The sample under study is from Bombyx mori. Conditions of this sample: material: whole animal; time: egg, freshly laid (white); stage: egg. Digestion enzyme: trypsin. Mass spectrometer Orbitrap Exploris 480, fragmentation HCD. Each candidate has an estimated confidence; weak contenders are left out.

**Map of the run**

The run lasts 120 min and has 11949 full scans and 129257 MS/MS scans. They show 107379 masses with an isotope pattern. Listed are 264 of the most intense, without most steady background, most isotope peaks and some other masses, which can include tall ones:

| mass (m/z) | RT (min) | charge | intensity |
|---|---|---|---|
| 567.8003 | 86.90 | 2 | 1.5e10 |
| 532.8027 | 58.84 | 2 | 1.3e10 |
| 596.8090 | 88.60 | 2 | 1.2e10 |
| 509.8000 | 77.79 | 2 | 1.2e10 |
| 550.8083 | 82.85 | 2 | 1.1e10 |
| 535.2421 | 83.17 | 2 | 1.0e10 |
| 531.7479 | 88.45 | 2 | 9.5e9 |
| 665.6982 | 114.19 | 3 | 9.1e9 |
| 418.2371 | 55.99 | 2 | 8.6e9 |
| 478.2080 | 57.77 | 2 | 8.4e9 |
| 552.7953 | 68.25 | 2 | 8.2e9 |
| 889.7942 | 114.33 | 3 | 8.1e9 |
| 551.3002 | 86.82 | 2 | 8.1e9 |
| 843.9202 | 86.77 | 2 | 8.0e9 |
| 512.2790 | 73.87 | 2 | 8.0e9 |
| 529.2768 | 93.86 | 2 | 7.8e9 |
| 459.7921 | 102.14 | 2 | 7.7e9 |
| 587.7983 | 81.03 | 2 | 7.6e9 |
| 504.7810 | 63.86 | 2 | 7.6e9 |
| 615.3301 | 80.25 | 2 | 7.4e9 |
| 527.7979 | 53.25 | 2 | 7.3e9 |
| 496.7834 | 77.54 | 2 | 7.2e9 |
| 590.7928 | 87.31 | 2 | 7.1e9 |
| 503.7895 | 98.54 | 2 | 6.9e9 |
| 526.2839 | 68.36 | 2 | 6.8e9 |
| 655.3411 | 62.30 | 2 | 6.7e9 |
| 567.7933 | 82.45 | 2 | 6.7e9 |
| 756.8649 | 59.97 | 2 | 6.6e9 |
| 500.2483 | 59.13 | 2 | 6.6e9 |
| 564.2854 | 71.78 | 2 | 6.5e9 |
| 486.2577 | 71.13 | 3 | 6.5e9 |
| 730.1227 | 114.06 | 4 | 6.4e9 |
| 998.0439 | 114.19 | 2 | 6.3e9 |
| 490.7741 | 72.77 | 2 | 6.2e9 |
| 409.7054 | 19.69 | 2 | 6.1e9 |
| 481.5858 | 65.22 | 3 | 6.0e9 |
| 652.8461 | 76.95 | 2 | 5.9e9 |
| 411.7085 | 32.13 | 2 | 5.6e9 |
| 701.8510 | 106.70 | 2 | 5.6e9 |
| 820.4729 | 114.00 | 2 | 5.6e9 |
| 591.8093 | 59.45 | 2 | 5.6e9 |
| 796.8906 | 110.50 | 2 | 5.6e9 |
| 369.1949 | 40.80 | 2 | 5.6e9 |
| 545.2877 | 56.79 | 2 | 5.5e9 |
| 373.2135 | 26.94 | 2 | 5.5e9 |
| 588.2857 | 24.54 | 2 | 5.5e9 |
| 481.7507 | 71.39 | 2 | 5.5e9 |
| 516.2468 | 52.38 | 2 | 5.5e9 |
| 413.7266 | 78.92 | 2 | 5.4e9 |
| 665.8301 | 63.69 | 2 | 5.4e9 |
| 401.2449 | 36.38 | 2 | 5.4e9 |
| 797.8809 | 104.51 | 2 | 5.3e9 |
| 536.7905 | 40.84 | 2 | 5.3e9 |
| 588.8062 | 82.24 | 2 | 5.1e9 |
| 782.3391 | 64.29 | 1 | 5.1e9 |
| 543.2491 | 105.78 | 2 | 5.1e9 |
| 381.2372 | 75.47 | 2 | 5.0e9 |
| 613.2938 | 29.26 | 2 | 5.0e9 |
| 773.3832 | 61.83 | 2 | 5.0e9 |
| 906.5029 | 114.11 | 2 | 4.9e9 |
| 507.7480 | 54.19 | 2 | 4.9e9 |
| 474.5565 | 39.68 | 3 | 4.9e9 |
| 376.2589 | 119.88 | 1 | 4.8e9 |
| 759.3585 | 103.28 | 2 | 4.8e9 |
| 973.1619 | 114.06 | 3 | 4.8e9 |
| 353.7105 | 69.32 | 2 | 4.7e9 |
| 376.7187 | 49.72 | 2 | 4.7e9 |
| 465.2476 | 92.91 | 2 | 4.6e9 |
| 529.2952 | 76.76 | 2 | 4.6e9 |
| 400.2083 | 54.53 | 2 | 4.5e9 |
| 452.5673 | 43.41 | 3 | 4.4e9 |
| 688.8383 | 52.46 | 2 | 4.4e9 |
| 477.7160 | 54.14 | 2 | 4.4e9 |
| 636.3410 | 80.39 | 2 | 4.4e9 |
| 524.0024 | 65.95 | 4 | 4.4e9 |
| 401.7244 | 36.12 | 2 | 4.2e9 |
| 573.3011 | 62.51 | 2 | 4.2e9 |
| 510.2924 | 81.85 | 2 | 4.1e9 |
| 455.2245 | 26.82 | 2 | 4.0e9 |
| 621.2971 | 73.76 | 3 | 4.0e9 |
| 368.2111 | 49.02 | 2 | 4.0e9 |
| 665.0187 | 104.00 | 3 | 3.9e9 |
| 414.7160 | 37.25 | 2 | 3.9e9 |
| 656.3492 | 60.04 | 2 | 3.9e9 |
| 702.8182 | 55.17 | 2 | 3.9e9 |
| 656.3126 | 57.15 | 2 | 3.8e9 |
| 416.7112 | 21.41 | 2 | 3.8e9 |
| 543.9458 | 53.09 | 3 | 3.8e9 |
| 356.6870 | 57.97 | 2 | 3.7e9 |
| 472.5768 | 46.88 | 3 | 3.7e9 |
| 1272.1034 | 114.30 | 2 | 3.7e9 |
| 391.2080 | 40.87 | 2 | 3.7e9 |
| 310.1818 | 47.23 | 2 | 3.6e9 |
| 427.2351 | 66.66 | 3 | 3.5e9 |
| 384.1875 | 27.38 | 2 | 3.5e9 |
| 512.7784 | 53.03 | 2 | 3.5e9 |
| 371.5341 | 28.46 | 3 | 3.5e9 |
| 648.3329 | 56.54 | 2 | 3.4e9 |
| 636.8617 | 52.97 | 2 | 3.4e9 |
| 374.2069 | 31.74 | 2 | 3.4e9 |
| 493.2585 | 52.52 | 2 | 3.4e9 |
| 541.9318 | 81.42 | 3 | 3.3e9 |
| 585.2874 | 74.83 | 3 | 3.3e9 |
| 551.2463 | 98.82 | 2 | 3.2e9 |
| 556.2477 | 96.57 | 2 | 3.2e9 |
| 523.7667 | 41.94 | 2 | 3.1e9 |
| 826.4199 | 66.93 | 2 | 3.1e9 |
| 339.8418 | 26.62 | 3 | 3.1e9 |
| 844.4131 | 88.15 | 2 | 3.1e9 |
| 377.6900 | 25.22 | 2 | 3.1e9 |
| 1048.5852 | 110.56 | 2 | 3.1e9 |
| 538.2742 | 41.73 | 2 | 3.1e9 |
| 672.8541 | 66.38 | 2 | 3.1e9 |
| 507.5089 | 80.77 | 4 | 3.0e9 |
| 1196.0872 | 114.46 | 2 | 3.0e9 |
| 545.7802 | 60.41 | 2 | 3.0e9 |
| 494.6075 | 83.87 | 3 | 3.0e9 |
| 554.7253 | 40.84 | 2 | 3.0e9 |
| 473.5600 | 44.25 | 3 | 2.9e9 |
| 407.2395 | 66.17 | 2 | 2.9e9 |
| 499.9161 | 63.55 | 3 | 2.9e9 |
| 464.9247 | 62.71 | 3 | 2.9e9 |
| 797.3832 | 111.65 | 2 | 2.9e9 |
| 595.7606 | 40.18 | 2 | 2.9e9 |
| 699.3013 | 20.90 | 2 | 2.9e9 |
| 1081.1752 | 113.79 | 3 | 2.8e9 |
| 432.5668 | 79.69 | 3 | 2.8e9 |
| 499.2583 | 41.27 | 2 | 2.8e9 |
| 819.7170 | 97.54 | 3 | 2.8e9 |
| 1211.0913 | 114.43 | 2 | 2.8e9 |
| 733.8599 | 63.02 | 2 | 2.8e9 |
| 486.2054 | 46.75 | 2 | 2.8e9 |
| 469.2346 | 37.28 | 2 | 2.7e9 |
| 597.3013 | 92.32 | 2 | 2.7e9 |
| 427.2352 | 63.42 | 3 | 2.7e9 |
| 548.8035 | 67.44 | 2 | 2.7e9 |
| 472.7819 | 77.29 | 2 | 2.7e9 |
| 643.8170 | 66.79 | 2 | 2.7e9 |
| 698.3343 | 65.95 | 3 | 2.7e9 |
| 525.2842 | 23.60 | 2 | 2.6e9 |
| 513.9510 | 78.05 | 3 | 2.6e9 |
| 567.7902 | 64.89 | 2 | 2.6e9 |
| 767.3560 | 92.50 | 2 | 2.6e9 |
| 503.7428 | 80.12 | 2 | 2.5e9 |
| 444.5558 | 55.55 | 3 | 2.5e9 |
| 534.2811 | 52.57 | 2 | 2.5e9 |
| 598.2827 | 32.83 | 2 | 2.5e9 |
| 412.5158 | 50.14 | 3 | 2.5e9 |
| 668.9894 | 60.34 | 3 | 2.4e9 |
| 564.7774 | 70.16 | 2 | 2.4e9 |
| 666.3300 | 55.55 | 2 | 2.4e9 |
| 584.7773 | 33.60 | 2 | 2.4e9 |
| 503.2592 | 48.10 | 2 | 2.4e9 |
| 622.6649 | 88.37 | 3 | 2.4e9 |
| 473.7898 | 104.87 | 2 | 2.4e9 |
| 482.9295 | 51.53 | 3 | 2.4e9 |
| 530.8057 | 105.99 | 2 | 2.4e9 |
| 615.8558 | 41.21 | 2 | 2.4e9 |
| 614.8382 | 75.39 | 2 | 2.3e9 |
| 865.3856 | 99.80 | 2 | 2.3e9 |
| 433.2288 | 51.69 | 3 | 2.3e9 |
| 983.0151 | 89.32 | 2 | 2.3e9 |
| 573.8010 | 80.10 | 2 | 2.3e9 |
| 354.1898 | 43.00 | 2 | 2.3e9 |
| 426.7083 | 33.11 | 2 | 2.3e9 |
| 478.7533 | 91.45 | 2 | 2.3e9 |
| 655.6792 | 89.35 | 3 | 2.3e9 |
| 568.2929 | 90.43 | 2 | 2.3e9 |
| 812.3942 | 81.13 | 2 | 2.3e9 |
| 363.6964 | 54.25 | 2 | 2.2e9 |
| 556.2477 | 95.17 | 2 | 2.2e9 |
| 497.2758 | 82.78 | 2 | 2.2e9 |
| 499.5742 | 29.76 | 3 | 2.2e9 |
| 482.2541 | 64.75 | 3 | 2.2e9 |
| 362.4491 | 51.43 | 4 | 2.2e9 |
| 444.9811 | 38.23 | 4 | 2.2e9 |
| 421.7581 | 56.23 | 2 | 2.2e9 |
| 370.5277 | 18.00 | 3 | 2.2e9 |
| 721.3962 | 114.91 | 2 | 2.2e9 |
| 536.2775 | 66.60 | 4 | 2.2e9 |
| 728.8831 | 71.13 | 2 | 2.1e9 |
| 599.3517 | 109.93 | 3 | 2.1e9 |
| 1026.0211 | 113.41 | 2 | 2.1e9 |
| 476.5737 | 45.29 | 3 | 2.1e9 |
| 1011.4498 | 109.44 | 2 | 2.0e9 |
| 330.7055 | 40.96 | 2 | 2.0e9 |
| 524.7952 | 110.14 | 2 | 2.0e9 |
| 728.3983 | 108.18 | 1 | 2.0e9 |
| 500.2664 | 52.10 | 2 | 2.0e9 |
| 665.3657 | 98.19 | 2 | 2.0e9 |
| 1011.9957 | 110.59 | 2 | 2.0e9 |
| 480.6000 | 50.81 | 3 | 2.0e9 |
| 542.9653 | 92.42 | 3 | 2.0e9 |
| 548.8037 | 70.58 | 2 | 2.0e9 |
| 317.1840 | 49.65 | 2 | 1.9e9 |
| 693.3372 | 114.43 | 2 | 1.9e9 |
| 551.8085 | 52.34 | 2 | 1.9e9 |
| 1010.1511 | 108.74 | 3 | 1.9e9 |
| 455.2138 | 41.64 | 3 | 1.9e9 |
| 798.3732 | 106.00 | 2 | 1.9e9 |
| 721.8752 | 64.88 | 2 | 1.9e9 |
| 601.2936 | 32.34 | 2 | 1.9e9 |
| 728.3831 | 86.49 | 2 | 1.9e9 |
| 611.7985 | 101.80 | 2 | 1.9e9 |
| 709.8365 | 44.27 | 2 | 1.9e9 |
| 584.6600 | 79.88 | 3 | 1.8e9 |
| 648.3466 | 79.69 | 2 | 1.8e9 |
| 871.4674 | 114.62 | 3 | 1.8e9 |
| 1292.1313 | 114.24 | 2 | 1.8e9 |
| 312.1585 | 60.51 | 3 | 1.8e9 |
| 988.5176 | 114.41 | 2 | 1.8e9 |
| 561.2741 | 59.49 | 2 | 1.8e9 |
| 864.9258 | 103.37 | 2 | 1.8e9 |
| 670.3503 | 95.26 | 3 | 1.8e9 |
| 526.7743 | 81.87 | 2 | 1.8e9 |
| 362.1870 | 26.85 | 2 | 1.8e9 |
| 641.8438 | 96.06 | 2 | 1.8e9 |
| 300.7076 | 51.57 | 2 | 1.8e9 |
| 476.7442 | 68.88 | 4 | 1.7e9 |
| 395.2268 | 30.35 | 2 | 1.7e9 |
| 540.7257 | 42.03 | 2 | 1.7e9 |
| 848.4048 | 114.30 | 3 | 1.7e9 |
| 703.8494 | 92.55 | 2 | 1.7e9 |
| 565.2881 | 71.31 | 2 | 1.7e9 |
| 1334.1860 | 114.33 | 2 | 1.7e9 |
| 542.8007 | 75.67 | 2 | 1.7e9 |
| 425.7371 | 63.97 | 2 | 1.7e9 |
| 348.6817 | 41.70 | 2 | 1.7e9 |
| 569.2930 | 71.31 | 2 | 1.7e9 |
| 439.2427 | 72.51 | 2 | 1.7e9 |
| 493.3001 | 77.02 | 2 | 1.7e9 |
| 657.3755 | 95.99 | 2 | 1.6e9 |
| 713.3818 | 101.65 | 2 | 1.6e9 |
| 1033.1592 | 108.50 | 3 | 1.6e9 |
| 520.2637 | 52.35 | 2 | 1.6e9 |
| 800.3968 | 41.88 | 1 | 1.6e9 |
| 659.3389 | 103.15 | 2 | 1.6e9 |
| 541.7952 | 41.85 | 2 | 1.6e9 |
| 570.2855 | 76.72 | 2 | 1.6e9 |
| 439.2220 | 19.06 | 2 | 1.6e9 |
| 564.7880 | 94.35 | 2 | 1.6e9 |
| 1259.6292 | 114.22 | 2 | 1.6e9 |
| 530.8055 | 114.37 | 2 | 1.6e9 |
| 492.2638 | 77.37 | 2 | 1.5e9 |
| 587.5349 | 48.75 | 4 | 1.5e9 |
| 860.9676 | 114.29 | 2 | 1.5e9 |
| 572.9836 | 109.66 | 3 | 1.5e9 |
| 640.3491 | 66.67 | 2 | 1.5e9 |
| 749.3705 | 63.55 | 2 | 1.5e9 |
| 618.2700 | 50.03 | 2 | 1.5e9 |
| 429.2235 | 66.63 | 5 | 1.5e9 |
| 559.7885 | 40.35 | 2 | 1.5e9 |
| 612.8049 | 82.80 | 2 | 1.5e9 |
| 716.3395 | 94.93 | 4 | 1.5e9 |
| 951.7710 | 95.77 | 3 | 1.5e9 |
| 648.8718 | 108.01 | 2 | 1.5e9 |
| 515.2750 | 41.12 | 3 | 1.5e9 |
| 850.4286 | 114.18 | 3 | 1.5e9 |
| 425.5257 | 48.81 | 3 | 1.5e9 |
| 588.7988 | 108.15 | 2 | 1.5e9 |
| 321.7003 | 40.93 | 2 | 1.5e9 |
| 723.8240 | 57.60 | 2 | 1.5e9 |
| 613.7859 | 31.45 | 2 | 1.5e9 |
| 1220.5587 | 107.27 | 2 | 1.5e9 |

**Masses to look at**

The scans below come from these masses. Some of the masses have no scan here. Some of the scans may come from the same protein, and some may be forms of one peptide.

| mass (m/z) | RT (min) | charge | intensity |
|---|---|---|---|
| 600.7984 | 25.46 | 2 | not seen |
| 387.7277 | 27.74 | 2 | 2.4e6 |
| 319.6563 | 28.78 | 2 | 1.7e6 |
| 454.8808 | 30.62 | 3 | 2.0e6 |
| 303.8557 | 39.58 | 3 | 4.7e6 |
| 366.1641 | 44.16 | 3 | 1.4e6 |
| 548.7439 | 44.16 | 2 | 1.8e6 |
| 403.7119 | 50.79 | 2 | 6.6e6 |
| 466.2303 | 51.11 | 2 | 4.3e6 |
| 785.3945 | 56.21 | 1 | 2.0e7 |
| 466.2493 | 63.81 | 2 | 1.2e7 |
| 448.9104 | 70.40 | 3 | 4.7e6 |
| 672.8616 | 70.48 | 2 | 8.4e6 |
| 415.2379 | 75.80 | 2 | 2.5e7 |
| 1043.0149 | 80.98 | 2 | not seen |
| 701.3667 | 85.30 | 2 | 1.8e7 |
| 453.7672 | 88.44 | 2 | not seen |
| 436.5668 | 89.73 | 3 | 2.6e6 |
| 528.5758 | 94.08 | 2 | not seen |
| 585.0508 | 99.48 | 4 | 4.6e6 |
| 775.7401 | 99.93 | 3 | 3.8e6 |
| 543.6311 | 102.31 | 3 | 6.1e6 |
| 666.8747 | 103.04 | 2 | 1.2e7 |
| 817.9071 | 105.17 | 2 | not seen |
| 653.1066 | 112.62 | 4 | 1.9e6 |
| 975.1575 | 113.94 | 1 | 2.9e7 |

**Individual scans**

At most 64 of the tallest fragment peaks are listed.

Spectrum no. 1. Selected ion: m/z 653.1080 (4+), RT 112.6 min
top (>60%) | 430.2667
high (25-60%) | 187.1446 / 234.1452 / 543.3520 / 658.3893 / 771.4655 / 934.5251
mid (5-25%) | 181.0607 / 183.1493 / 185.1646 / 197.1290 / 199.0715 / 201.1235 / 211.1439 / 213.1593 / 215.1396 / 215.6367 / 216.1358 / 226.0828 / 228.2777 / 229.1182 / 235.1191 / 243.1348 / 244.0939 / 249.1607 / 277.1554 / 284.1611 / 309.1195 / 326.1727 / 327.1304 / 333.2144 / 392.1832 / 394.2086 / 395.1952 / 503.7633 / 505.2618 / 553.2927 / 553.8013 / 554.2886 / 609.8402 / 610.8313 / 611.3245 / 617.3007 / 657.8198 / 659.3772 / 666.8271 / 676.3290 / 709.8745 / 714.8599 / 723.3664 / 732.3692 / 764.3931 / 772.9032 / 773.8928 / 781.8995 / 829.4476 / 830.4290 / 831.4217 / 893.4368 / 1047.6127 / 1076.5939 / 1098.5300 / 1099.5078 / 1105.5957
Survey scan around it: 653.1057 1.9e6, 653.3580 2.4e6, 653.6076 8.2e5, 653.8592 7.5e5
Assigned peaks: {"LP-CO internal": 183.1493, "LV-CO internal": 185.1646, "TI-CO internal": 187.1446, "PV internal": 197.1290, "LD-CO internal": 201.1235, "LP internal": 211.1439, "LV internal": 213.1593, "TI internal": 215.1396, "y4²⁺": 215.6367, "y2-H2O": 216.1358, "b2-H2O": 226.0828, "LD internal": 229.1182, "y2": 234.1452, "PH internal": 235.1191, "IE internal": 243.1348, "b2": 244.0939, "IY-CO internal": 249.1607, "IY internal": 277.1554, "PVS internal": 284.1611, "DLP internal": 326.1727, "b3-H2O": 327.1304, "y3": 333.2144, "YLD internal": 392.1832, "y4": 430.2667, "y5": 543.3520, "b11-H2O²⁺": 666.8271, "b12-H2O²⁺": 723.3664, "b12²⁺": 732.3692, "y7": 771.4655, "b13-H2O²⁺": 772.9032, "b13²⁺": 781.8995, "b14-H2O²⁺": 829.4476, "y8": 934.5251, "y9": 1047.6127, "y18²⁺": 1076.5939, "b9-H2O": 1098.5300, "b9-NH3": 1099.5078}
ID: ENTIEELMRPHLVIYLDLPVSK (prob. 99%)

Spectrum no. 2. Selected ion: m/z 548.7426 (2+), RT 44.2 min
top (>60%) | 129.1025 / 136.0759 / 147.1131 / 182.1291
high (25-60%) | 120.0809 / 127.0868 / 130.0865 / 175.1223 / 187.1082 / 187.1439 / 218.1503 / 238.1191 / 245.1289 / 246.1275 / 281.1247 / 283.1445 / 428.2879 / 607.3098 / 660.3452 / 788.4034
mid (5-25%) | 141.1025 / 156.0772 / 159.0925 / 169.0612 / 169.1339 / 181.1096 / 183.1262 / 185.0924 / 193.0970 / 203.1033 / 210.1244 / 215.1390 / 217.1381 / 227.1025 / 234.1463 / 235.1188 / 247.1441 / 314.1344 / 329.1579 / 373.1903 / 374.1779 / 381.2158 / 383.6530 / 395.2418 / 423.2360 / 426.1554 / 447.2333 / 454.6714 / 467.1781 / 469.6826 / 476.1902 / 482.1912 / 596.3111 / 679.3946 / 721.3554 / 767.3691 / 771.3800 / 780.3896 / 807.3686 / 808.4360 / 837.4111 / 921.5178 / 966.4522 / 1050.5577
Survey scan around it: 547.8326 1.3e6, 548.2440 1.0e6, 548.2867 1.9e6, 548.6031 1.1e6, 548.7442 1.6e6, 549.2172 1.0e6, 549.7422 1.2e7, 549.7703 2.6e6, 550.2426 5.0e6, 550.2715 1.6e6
Assigned peaks: {"immonium F": 120.0809, "y1-H2O": 129.1025, "y1-NH3": 130.0865, "y1": 147.1131, "b2-H2O": 169.0612, "y2": 234.1463, "y3": 381.2158, "y5": 607.3098, "y6": 721.3554, "y9": 966.4522}
ID: EGGMNPEFSK isolated at M+1 (prob. 99%)

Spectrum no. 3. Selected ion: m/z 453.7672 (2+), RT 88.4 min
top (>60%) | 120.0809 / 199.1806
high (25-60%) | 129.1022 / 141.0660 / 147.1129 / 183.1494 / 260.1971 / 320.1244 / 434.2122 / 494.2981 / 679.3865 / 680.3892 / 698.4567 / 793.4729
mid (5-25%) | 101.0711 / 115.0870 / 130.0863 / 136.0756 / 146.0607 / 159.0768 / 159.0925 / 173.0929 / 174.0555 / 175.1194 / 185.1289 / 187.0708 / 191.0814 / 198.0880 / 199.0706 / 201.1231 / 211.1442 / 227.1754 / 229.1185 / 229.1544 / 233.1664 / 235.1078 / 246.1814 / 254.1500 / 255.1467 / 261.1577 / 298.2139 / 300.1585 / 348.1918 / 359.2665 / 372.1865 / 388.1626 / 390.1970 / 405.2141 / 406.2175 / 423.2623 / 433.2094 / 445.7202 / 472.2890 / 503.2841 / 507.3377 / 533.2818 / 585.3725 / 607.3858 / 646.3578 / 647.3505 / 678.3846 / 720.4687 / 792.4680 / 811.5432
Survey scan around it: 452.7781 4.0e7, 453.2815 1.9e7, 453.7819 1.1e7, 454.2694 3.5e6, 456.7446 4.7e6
Assigned peaks: {"y1-H2O": 129.1022, "y1-NH3": 130.0863, "immonium Y": 136.0756, "y1": 147.1129, "a2": 159.0768, "b2": 187.0708, "y2": 260.1971, "b3": 300.1585, "y3": 423.2623, "y4": 494.2981, "y5": 607.3858, "b6": 647.3505, "y6": 720.4687}
ID: ADLIAYLK (prob. 95%)

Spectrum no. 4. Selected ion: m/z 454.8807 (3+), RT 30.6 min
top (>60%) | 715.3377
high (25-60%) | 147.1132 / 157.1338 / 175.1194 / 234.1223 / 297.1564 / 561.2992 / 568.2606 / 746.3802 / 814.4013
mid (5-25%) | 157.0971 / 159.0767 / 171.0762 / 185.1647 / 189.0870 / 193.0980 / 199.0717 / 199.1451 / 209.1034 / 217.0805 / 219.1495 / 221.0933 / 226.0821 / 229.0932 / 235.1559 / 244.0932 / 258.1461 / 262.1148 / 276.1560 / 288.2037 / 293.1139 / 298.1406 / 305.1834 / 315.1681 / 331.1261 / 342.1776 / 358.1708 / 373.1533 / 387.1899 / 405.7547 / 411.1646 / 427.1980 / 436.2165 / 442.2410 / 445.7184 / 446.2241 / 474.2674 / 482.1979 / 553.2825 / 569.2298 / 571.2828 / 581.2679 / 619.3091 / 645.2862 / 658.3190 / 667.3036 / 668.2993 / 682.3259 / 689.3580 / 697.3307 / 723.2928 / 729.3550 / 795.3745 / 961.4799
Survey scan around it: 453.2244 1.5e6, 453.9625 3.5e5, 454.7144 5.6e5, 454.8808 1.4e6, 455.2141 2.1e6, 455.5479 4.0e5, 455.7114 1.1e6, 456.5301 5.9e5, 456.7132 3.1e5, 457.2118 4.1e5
Assigned peaks: {"y1": 147.1132, "b2": 159.0767, "y3": 305.1834, "SEN internal": 331.1261, "y7²⁺": 358.1708, "GSEH internal": 411.1646, "y4": 442.2410, "y5-H2O": 553.2825, "y5": 571.2828, "y6": 658.3190, "y7-H2O": 697.3307, "y7": 715.3377, "y8": 814.4013, "y9": 961.4799}
ID: ASENFVGSEHASK (prob. 99%)

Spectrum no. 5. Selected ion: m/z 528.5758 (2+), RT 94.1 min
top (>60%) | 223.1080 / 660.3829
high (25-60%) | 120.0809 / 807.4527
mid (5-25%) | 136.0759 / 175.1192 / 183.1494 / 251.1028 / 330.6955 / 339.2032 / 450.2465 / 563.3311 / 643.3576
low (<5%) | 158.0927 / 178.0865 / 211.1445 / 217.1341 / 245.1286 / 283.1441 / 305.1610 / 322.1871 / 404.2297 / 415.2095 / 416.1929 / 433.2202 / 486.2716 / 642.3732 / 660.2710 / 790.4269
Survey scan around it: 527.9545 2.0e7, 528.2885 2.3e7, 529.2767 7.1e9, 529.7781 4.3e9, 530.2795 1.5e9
Assigned peaks: no assignments
ID: no peptide assigned

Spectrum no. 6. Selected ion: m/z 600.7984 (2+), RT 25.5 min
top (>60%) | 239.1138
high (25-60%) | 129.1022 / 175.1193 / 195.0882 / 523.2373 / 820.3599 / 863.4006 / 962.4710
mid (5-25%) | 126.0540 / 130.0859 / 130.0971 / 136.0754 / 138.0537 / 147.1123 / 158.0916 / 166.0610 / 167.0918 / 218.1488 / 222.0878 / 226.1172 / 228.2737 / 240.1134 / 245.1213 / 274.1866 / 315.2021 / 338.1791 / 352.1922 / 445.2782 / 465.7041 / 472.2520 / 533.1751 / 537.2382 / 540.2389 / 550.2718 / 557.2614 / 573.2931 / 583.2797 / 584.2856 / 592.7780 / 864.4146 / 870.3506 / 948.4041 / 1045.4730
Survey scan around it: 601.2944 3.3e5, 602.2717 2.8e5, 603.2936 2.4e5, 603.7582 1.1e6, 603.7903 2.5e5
Assigned peaks: {"y1-H2O": 129.1022, "y1-NH3": 130.0859, "y1": 147.1123, "y2": 218.1488, "b2": 239.1138, "b3": 338.1791, "y4": 445.2782, "b5": 540.2389, "y10²⁺": 550.2718, "y8": 863.4006, "b8": 870.3506, "y9": 962.4710}
ID: THVSDTDNIAK (prob. 99%)

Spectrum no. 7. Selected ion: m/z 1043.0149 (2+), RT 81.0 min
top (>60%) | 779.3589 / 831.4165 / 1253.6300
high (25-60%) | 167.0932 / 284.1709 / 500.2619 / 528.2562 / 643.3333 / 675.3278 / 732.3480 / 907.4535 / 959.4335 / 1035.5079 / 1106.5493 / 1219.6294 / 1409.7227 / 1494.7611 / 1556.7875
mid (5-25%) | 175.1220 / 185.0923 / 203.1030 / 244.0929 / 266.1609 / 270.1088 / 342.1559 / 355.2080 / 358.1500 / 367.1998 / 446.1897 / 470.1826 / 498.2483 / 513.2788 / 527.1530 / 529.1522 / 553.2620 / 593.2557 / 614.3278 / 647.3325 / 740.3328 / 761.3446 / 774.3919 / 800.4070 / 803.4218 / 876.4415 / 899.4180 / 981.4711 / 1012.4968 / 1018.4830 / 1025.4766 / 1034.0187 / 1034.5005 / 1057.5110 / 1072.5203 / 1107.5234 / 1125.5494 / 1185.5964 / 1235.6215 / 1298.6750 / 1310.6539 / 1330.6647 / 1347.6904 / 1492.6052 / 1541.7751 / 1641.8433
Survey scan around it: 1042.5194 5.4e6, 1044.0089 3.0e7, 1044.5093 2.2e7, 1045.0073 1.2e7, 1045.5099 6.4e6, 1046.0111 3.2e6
Assigned peaks: {"y1": 175.1220, "a2": 185.0923, "b3": 270.1088, "y10-NH3²⁺": 528.2562, "y5": 643.3333, "b10": 899.4180, "y9": 959.4335, "b11": 1012.4968, "y10": 1072.5203, "y11": 1185.5964, "y12": 1298.6750, "y13-H2O": 1409.7227, "y15": 1541.7751}
ID: DPGATTGGELLLGGSDPAHYR isolated at M+1 (prob. 85%); or another sequence or form (prob. 15%)

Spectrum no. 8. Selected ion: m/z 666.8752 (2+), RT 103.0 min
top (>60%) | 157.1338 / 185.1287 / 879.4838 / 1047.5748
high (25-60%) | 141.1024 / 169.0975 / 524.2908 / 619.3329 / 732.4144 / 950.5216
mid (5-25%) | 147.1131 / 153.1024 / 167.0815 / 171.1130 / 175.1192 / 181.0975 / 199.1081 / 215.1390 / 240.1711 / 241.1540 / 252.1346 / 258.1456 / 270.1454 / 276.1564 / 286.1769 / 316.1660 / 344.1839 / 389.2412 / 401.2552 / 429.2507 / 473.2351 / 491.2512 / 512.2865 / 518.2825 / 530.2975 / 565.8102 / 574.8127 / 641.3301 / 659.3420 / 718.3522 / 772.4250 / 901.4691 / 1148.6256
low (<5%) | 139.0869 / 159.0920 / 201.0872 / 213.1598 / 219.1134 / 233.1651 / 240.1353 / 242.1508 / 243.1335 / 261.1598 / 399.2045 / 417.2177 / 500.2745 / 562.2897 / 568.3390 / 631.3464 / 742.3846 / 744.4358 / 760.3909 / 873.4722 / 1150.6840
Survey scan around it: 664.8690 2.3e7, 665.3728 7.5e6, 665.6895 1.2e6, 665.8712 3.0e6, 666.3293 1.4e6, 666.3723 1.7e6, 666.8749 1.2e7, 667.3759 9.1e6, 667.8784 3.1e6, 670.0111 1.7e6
Assigned peaks: {"PA-CO internal": 141.1024, "y1": 147.1131, "a2": 157.1338, "PA internal": 169.0975, "TP-CO internal": 171.1130, "TP-H2O internal": 181.0975, "b2": 185.1287, "TP internal": 199.1081, "LT internal": 215.1390, "AF internal": 219.1134, "FL-CO internal": 233.1651, "EI internal": 243.1335, "TPA-H2O internal": 252.1346, "y2-H2O": 258.1456, "FL internal": 261.1598, "TPA internal": 270.1454, "y2": 276.1564, "b3": 286.1769, "PAF internal": 316.1660, "LTE internal": 344.1839, "y3": 389.2412, "TPAF internal": 417.2177, "PAFL internal": 429.2507, "FLTE internal": 491.2512, "y4-H2O": 500.2745, "y4": 518.2825, "y9²⁺": 524.2908, "PAFLT internal": 530.2975, "y10-H2O²⁺": 565.8102, "y10²⁺": 574.8127, "y5": 619.3329, "PAFLTE internal": 659.3420, "y6": 732.4144, "y7": 879.4838, "y8": 950.5216, "y9": 1047.5748, "y10": 1148.6256}
ID: ALTPAFLTEIEK (prob. 99%)

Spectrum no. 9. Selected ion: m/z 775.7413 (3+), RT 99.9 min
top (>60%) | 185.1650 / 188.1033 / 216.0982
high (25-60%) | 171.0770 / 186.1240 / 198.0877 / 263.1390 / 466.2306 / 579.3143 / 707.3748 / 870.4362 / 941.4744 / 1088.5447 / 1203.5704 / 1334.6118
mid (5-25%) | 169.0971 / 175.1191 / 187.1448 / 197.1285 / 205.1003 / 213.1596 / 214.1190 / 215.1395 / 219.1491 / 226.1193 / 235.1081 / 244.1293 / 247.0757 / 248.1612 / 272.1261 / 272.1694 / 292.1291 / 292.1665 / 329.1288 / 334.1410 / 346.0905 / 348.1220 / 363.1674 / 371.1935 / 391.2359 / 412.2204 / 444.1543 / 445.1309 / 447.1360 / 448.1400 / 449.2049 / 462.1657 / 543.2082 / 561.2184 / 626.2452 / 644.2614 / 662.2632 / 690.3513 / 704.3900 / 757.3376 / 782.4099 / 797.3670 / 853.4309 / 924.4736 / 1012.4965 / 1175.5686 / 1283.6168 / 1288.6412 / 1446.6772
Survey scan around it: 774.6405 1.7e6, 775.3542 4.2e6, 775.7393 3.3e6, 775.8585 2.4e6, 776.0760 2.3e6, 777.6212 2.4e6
Assigned peaks: no assignments
ID: no confident match

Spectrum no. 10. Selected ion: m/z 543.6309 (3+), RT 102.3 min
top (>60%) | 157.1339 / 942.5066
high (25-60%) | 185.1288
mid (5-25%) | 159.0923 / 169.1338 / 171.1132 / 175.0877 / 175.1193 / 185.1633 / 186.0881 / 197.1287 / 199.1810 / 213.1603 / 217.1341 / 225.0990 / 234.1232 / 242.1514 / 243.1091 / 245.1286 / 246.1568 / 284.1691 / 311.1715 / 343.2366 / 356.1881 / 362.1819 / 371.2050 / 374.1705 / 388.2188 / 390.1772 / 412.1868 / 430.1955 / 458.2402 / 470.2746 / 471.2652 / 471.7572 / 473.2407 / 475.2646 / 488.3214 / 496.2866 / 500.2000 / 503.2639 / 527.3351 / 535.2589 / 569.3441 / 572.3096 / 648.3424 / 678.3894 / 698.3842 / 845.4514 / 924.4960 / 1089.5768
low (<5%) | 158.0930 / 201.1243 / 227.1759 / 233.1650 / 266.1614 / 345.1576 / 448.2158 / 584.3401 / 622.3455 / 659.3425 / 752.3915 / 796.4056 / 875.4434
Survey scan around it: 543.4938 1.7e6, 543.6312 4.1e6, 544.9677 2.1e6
Assigned peaks: {"a2": 157.1339, "AN-CO internal": 158.0930, "LG internal": 171.1132, "b2": 185.1288, "AN internal": 186.0881, "IL-CO internal": 199.1810, "FP-CO internal": 217.1341, "SH internal": 225.0990, "IL internal": 227.1759, "LGA internal": 242.1514, "GAN internal": 243.1091, "FP internal": 245.1286, "y2-H2O": 266.1614, "y2": 284.1691, "y3": 371.2050, "PFE internal": 374.1705, "GANF internal": 390.1772, "y4": 470.2746, "y8²⁺": 471.7572, "PFEV internal": 473.2407, "y5": 569.3441, "PFEVV internal": 572.3096, "PFEVVS internal": 659.3425, "y6": 698.3842, "y7": 845.4514, "y8-H2O": 924.4960, "y8": 942.5066, "y9": 1089.5768}
ID: AILGANFPFEVVSHK (prob. 99%)

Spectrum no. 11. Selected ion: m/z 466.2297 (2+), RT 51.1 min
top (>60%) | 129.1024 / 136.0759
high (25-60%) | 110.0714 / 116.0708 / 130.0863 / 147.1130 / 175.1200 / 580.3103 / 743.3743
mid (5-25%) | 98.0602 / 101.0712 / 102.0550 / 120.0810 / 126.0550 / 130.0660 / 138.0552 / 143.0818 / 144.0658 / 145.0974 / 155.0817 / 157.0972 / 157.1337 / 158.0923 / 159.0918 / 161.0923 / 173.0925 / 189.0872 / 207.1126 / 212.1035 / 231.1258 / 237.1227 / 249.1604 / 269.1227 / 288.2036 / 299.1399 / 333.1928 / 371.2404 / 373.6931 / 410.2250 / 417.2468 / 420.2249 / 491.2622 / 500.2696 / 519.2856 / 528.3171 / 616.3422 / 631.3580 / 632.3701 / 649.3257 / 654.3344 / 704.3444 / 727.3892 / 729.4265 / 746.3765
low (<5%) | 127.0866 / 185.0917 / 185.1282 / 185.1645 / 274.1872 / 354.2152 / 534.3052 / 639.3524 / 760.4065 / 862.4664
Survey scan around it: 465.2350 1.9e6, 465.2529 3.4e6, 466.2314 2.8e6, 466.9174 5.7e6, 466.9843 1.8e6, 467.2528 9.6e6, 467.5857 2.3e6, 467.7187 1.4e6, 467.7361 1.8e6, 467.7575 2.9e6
Assigned peaks: {"immonium E": 102.0550, "immonium Y": 136.0759, "y1-NH3": 158.0923, "a2": 161.0923, "y1": 175.1200, "b2": 189.0872, "y2": 288.2036, "y3": 417.2468, "y4": 580.3103, "y5": 743.3743}
ID: STYYELR (prob. 98%)

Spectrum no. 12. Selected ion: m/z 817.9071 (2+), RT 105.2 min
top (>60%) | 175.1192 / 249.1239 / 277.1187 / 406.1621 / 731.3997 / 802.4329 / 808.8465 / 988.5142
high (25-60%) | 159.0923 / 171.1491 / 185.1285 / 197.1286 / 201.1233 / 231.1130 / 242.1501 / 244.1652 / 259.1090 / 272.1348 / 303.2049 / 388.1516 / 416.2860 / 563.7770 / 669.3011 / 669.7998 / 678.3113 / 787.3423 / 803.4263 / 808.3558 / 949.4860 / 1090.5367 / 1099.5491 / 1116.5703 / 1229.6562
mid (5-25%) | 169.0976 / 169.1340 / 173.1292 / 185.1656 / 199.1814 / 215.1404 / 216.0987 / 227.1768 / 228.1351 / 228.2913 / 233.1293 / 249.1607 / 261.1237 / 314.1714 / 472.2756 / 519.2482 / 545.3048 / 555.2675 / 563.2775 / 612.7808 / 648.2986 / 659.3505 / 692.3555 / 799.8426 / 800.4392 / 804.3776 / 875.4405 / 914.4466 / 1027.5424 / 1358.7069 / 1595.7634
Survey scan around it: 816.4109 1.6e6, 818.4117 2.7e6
Assigned peaks: {"immonium W": 159.0923, "a2": 249.1239, "b2-H2O": 259.1090, "b2": 277.1187, "y3": 303.2049, "b3-H2O": 388.1516, "b3": 406.1621, "y4": 416.2860, "b4": 519.2482, "y7": 731.3997, "y8": 802.4329, "y9": 988.5142, "y10-NH3": 1099.5491, "y10": 1116.5703, "y11": 1229.6562, "y12": 1358.7069}
ID: EFEIQWAGEELGVK (prob. 99%)

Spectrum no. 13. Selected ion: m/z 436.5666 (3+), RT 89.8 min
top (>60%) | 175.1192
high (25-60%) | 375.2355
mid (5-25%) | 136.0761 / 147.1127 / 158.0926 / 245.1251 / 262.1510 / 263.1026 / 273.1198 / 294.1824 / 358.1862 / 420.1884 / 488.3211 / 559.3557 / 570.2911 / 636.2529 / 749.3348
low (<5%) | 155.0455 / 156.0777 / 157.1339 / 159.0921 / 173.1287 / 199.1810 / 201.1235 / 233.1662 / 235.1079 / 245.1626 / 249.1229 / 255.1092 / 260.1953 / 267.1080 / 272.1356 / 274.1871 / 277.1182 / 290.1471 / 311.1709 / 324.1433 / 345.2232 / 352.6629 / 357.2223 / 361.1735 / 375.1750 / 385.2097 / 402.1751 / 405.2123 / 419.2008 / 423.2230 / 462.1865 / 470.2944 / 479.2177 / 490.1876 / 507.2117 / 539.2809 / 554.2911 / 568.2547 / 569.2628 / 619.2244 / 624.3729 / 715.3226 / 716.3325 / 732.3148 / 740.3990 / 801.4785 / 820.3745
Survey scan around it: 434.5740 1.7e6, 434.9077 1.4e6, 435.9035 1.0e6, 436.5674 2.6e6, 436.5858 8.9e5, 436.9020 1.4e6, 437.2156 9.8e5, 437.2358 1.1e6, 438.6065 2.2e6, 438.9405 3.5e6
Assigned peaks: no assignments
ID: no peptide assigned
Some peaks fit a peptide that may have been co-isolated: IKVEPGLFEFK, 3+, precursor 436.25. Ions: y1 147.1127, y2 294.1824, y3 423.2230, b4 470.2944, y4 570.2911, b6 624.3729, y6 740.3990

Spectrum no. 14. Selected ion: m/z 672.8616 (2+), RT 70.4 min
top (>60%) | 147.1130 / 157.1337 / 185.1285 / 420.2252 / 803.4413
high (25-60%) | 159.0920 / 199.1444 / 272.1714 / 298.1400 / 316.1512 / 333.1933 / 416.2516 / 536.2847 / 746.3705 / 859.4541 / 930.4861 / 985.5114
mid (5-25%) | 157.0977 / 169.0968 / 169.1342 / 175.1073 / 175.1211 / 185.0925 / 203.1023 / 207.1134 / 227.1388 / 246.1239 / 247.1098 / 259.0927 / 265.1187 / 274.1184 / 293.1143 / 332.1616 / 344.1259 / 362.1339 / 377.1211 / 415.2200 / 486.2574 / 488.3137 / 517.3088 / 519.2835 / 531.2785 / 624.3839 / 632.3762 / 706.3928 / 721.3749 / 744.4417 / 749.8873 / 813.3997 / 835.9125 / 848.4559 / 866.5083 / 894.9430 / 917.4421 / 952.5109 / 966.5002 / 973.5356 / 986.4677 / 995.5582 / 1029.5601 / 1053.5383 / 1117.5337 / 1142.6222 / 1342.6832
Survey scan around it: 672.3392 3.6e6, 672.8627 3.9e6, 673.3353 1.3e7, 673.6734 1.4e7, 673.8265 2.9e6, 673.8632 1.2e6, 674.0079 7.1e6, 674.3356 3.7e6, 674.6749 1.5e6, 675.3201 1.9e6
Assigned peaks: {"y1": 147.1130, "a2": 175.1073, "b2-H2O": 185.0925, "b2": 203.1023, "b3-H2O": 332.1616, "y5": 624.3839, "y7": 866.5083, "b8": 986.4677, "y8": 995.5582, "y9": 1142.6222}
ID: TTFEELHQVIK (prob. 90%)
Likely also present: DSLVAISQDPATK, 2+, precursor 672.85. Ions: b3 316.1512, b4 415.2200, y4 416.2516, b5 486.2574, y5 531.2785, y7 746.3705, y8 859.4541, y9 930.4861, y10 1029.5601

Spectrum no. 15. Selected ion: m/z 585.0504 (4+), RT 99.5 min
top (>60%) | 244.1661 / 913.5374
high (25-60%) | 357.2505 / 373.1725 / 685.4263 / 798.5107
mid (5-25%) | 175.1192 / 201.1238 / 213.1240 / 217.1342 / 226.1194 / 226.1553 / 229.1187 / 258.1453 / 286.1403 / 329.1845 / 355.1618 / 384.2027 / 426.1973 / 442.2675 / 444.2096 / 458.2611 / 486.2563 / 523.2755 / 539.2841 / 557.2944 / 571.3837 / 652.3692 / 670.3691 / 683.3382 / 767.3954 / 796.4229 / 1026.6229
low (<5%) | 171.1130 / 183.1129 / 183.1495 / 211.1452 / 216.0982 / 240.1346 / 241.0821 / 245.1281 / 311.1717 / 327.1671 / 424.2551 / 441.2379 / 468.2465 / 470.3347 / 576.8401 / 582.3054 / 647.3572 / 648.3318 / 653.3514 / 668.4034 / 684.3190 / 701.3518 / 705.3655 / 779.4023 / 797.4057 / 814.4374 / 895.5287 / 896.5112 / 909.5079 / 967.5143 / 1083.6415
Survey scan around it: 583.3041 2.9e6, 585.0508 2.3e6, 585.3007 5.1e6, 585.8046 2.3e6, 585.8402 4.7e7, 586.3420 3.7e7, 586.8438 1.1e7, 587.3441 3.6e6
Assigned peaks: {"y1": 175.1192, "y7²⁺": 384.2027, "y5": 523.2755, "y7": 767.3954, "y9": 967.5143}
ID: GSPQYETIHPFLSLPFGHGPR (prob. 60%); or another sequence or form (prob. 40%)
Likely also present: SGLDLNTILPK, 2+, precursor 585.84. Ions: y2 244.1661, b3 258.1453, y3 357.2505, b4 373.1725, y4 470.3347, b5 486.2563, y5 571.3837, y6 685.4263, b7 701.3518, y7 798.5107, b8 814.4374, y8 913.5374, y9 1026.6229, y10 1083.6415

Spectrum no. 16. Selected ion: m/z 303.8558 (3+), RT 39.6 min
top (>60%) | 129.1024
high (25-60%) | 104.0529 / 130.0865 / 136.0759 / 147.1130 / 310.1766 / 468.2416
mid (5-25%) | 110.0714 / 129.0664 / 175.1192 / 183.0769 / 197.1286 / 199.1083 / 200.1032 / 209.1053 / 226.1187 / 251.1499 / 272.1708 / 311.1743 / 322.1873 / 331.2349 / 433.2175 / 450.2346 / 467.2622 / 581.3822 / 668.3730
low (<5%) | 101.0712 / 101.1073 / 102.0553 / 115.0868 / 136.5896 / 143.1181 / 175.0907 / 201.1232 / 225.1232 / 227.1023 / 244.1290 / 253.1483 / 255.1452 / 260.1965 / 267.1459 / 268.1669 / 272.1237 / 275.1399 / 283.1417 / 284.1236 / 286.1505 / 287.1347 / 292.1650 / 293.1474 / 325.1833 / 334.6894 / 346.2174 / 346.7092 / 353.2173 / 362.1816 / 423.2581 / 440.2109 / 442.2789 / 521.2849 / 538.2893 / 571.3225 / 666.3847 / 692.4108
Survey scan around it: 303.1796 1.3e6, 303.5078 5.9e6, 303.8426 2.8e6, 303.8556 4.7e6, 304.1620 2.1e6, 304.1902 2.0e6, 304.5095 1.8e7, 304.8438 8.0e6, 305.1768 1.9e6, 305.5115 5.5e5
Assigned peaks: {"immonium K": 101.1073, "immonium E": 102.0553, "y2²⁺": 136.5896, "y1": 175.1192, "y2-NH3": 255.1452, "y2": 272.1708, "y6²⁺": 334.6894, "y4": 442.2789, "y5": 571.3225, "y6": 668.3730}
ID: LKPEGLPR (prob. 90%)

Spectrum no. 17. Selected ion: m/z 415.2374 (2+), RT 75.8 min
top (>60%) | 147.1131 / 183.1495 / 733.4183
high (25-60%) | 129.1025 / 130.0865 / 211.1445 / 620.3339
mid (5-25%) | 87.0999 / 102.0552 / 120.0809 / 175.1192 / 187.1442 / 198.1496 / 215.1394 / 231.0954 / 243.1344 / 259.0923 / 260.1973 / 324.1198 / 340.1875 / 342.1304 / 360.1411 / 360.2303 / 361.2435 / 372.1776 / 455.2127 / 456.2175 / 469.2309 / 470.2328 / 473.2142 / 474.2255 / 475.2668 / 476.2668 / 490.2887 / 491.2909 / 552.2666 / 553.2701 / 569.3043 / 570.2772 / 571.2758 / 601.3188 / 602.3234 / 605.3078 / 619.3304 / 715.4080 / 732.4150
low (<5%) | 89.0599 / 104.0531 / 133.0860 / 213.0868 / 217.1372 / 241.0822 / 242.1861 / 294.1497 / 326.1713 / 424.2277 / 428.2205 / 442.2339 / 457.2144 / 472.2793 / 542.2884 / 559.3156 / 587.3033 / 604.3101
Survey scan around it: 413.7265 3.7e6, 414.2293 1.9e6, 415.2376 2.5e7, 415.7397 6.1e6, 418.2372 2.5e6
Assigned peaks: no assignments
ID: unknown

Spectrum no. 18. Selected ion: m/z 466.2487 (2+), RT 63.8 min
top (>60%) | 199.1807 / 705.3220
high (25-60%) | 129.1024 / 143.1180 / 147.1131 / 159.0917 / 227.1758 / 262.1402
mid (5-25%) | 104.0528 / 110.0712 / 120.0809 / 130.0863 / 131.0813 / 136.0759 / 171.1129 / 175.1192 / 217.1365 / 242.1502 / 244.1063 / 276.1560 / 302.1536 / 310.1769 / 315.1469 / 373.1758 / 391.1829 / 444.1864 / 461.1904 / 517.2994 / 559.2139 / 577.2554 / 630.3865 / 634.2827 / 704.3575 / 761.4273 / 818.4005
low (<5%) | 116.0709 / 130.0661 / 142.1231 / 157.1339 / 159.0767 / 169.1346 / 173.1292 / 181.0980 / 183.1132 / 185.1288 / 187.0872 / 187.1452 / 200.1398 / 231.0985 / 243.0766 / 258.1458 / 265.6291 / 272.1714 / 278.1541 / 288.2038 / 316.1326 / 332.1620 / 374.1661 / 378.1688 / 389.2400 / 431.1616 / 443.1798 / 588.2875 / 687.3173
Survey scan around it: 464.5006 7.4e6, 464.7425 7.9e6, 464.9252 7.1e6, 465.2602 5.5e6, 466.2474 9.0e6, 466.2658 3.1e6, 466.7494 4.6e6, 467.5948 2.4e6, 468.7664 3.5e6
Assigned peaks: {"y1-H2O": 129.1024, "y1-NH3": 130.0863, "y1": 147.1131, "LA-CO internal": 157.1339, "immonium W": 159.0917, "LA internal": 185.1288, "a2": 199.1807, "b2": 227.1758, "LAG internal": 242.1502, "GW internal": 244.1063, "y2": 262.1402, "AGW internal": 315.1469, "y3-H2O": 373.1758, "y3": 391.1829, "AGWE internal": 444.1864, "y5": 634.2827, "y6-H2O": 687.3173, "y6": 705.3220, "y7": 818.4005}
ID: LLAGWEDK (prob. 99%)

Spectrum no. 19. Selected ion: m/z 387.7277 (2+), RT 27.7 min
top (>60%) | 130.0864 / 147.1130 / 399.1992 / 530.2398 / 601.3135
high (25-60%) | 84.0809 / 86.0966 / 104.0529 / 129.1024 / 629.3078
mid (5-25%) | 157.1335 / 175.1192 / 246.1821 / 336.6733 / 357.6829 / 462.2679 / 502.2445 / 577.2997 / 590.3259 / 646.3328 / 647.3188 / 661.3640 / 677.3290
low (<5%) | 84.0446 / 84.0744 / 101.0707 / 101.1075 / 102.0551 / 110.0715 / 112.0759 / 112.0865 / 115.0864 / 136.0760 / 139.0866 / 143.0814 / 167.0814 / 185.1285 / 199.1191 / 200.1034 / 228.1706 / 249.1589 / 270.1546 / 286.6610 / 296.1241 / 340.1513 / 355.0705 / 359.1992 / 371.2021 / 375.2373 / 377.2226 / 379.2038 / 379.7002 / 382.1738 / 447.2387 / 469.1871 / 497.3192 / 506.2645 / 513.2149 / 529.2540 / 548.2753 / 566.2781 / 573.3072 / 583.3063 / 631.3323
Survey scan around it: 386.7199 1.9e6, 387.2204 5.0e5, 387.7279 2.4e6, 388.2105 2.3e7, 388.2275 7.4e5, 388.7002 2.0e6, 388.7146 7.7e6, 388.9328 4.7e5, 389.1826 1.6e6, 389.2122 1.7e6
Assigned peaks: no assignments
ID: none found

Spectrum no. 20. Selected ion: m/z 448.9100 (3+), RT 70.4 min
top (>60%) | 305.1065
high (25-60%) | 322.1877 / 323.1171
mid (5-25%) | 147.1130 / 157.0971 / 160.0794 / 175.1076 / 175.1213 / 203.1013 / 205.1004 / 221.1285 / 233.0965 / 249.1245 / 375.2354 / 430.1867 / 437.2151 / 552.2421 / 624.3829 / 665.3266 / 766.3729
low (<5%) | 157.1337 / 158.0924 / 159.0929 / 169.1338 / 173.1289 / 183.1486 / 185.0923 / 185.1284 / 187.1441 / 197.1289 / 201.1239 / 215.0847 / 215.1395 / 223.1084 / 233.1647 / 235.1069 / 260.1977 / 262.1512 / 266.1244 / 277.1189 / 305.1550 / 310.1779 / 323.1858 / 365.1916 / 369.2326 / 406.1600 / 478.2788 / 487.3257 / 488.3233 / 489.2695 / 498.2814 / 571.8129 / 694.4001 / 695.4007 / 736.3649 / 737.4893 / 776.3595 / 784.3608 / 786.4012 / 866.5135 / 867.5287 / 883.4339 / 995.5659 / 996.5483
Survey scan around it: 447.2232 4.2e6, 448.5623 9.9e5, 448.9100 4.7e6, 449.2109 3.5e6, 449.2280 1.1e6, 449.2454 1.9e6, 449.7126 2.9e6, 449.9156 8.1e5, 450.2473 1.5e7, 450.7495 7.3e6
Same neutral mass as scan 14, at another charge and at about the same time. Recurring here: that scan's b2, y1, y5, y7 and y8.
Assigned peaks: {"y1": 147.1130, "a2": 175.1076, "b2-H2O": 185.0923, "b2": 203.1013, "y2": 260.1977, "y6²⁺": 369.2326, "y4": 487.3257, "y8-H2O²⁺": 489.2695, "y8²⁺": 498.2814, "y9²⁺": 571.8129, "y5": 624.3829, "y7": 866.5135, "y8": 995.5659}
ID: TTFEELHQVIK (prob. 90%)

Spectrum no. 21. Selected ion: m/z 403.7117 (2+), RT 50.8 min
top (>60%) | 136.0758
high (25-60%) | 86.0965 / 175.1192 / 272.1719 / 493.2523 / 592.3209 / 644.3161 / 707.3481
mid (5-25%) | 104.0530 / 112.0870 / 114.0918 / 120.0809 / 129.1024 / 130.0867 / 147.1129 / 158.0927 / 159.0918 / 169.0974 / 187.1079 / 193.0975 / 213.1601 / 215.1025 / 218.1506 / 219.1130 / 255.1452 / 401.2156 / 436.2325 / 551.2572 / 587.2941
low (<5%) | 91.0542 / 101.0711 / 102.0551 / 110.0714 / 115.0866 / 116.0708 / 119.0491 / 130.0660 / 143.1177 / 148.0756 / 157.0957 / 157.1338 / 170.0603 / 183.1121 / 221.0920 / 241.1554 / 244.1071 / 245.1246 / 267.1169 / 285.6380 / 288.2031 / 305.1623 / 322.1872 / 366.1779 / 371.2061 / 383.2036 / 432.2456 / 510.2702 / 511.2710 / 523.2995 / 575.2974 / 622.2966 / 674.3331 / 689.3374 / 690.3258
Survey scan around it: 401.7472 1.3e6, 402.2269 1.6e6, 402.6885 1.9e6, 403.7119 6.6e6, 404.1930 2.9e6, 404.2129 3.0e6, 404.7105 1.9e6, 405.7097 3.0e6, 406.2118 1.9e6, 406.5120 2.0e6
Assigned peaks: {"immonium R-NH3": 112.0870, "immonium F": 120.0809, "y1-NH3": 158.0927, "y1": 175.1192, "a2": 187.1079, "b2": 215.1025, "y2-NH3": 305.1623, "y2": 322.1872, "y3": 436.2325, "y4": 493.2523, "y5-NH3": 575.2974, "y5": 592.3209, "y6-H2O": 689.3374, "y6-NH3": 690.3258, "y6": 707.3481}
ID: VDVGNFR (prob. 99%)

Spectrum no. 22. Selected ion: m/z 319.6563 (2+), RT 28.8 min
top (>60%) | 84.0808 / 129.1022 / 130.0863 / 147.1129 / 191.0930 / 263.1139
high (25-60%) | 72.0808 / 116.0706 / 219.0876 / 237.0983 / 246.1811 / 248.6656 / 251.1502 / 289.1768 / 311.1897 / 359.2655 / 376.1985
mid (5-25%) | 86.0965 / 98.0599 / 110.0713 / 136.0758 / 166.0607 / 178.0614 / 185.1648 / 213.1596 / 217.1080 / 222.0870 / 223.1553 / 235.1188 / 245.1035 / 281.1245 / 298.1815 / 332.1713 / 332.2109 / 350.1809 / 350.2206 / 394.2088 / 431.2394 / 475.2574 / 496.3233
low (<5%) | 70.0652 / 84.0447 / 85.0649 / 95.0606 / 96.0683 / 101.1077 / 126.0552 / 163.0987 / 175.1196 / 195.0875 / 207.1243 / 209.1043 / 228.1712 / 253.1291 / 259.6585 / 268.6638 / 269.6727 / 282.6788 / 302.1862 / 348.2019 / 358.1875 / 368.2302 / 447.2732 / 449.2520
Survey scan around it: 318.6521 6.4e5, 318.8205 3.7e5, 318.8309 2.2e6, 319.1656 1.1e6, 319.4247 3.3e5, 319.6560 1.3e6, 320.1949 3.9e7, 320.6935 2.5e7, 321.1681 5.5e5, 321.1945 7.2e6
Assigned peaks: no assignments
ID: no confident match

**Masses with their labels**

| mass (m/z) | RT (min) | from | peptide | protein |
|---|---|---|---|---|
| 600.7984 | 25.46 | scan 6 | THVSDTDNIAK | dib |
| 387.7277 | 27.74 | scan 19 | unknown | - |
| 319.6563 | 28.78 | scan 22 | unknown | - |
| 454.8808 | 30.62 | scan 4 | ASENFVGSEHASK | dib |
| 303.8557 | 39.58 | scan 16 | LKPEGLPR | Inosine triphosphate pyrophosphatase (Q1HPH5) |
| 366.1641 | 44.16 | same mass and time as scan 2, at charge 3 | EGGMNPEFSK isolated at M+1 | DUF3456 domain-containing protein (A0A8R2AGH3) |
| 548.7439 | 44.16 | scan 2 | EGGMNPEFSK isolated at M+1 | DUF3456 domain-containing protein (A0A8R2AGH3) |
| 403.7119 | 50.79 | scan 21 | VDVGNFR | DUF3456 domain-containing protein (A0A8R2AGH3) |
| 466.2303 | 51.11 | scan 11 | STYYELR | NADH dehydrogenase [ubiquinone] 1 alpha subcomplex subunit 10, mitochondrial (A0A8R2ALS2) |
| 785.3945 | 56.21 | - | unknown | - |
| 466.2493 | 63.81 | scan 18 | LLAGWEDK | Inosine triphosphate pyrophosphatase (Q1HPH5) |
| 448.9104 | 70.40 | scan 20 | TTFEELHQVIK | DUF3456 domain-containing protein (A0A8R2AGH3) |
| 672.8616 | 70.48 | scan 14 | TTFEELHQVIK | DUF3456 domain-containing protein (A0A8R2AGH3) |
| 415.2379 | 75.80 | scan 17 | unknown | - |
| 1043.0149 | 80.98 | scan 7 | DPGATTGGELLLGGSDPAHYR isolated at M+1 | CatD |
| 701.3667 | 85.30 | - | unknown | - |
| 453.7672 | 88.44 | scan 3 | ADLIAYLK | cytc |
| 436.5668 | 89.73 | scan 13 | unknown | - |
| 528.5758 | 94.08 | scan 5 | unknown | - |
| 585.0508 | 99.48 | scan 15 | GSPQYETIHPFLSLPFGHGPR (uncertain) | dib, if the peptide is right |
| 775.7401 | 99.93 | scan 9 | unknown | - |
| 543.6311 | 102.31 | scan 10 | AILGANFPFEVVSHK | Inosine triphosphate pyrophosphatase (Q1HPH5) |
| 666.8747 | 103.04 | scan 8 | ALTPAFLTEIEK | NADH dehydrogenase [ubiquinone] 1 alpha subcomplex subunit 10, mitochondrial (A0A8R2ALS2) |
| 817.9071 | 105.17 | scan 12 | EFEIQWAGEELGVK | dib |
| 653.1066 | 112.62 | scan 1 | ENTIEELMRPHLVIYLDLPVSK | NADH dehydrogenase [ubiquinone] 1 alpha subcomplex subunit 10, mitochondrial (A0A8R2ALS2) |
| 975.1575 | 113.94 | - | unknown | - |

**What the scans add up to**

- Scans 1, 8 and 11: 3 peptides of NADH dehydrogenase [ubiquinone] 1 alpha subcomplex subunit 10, mitochondrial (101745480, A0A8R2ALS2). These scans cover residues 207-235 and 253-264 of its 398 residues.
- Scans 2, 14, 20 and 21: 3 peptides of DUF3456 domain-containing protein (A0A8R2AGH3). These scans cover residues 33-43, 51-57 and 112-121 of its 242 residues.
- Scans 4, 6 and 12: 3 peptides of Cyp302a1 (dib, Q4W6L7). These scans cover residues 23-35, 170-180 and 484-497 of its 517 residues. Scan 15 may belong here too.
- Scans 10, 16 and 18: 3 peptides of Inosine triphosphate pyrophosphatase (733043, Q1HPH5). These scans cover residues 21-35 and 91-106 of its 190 residues.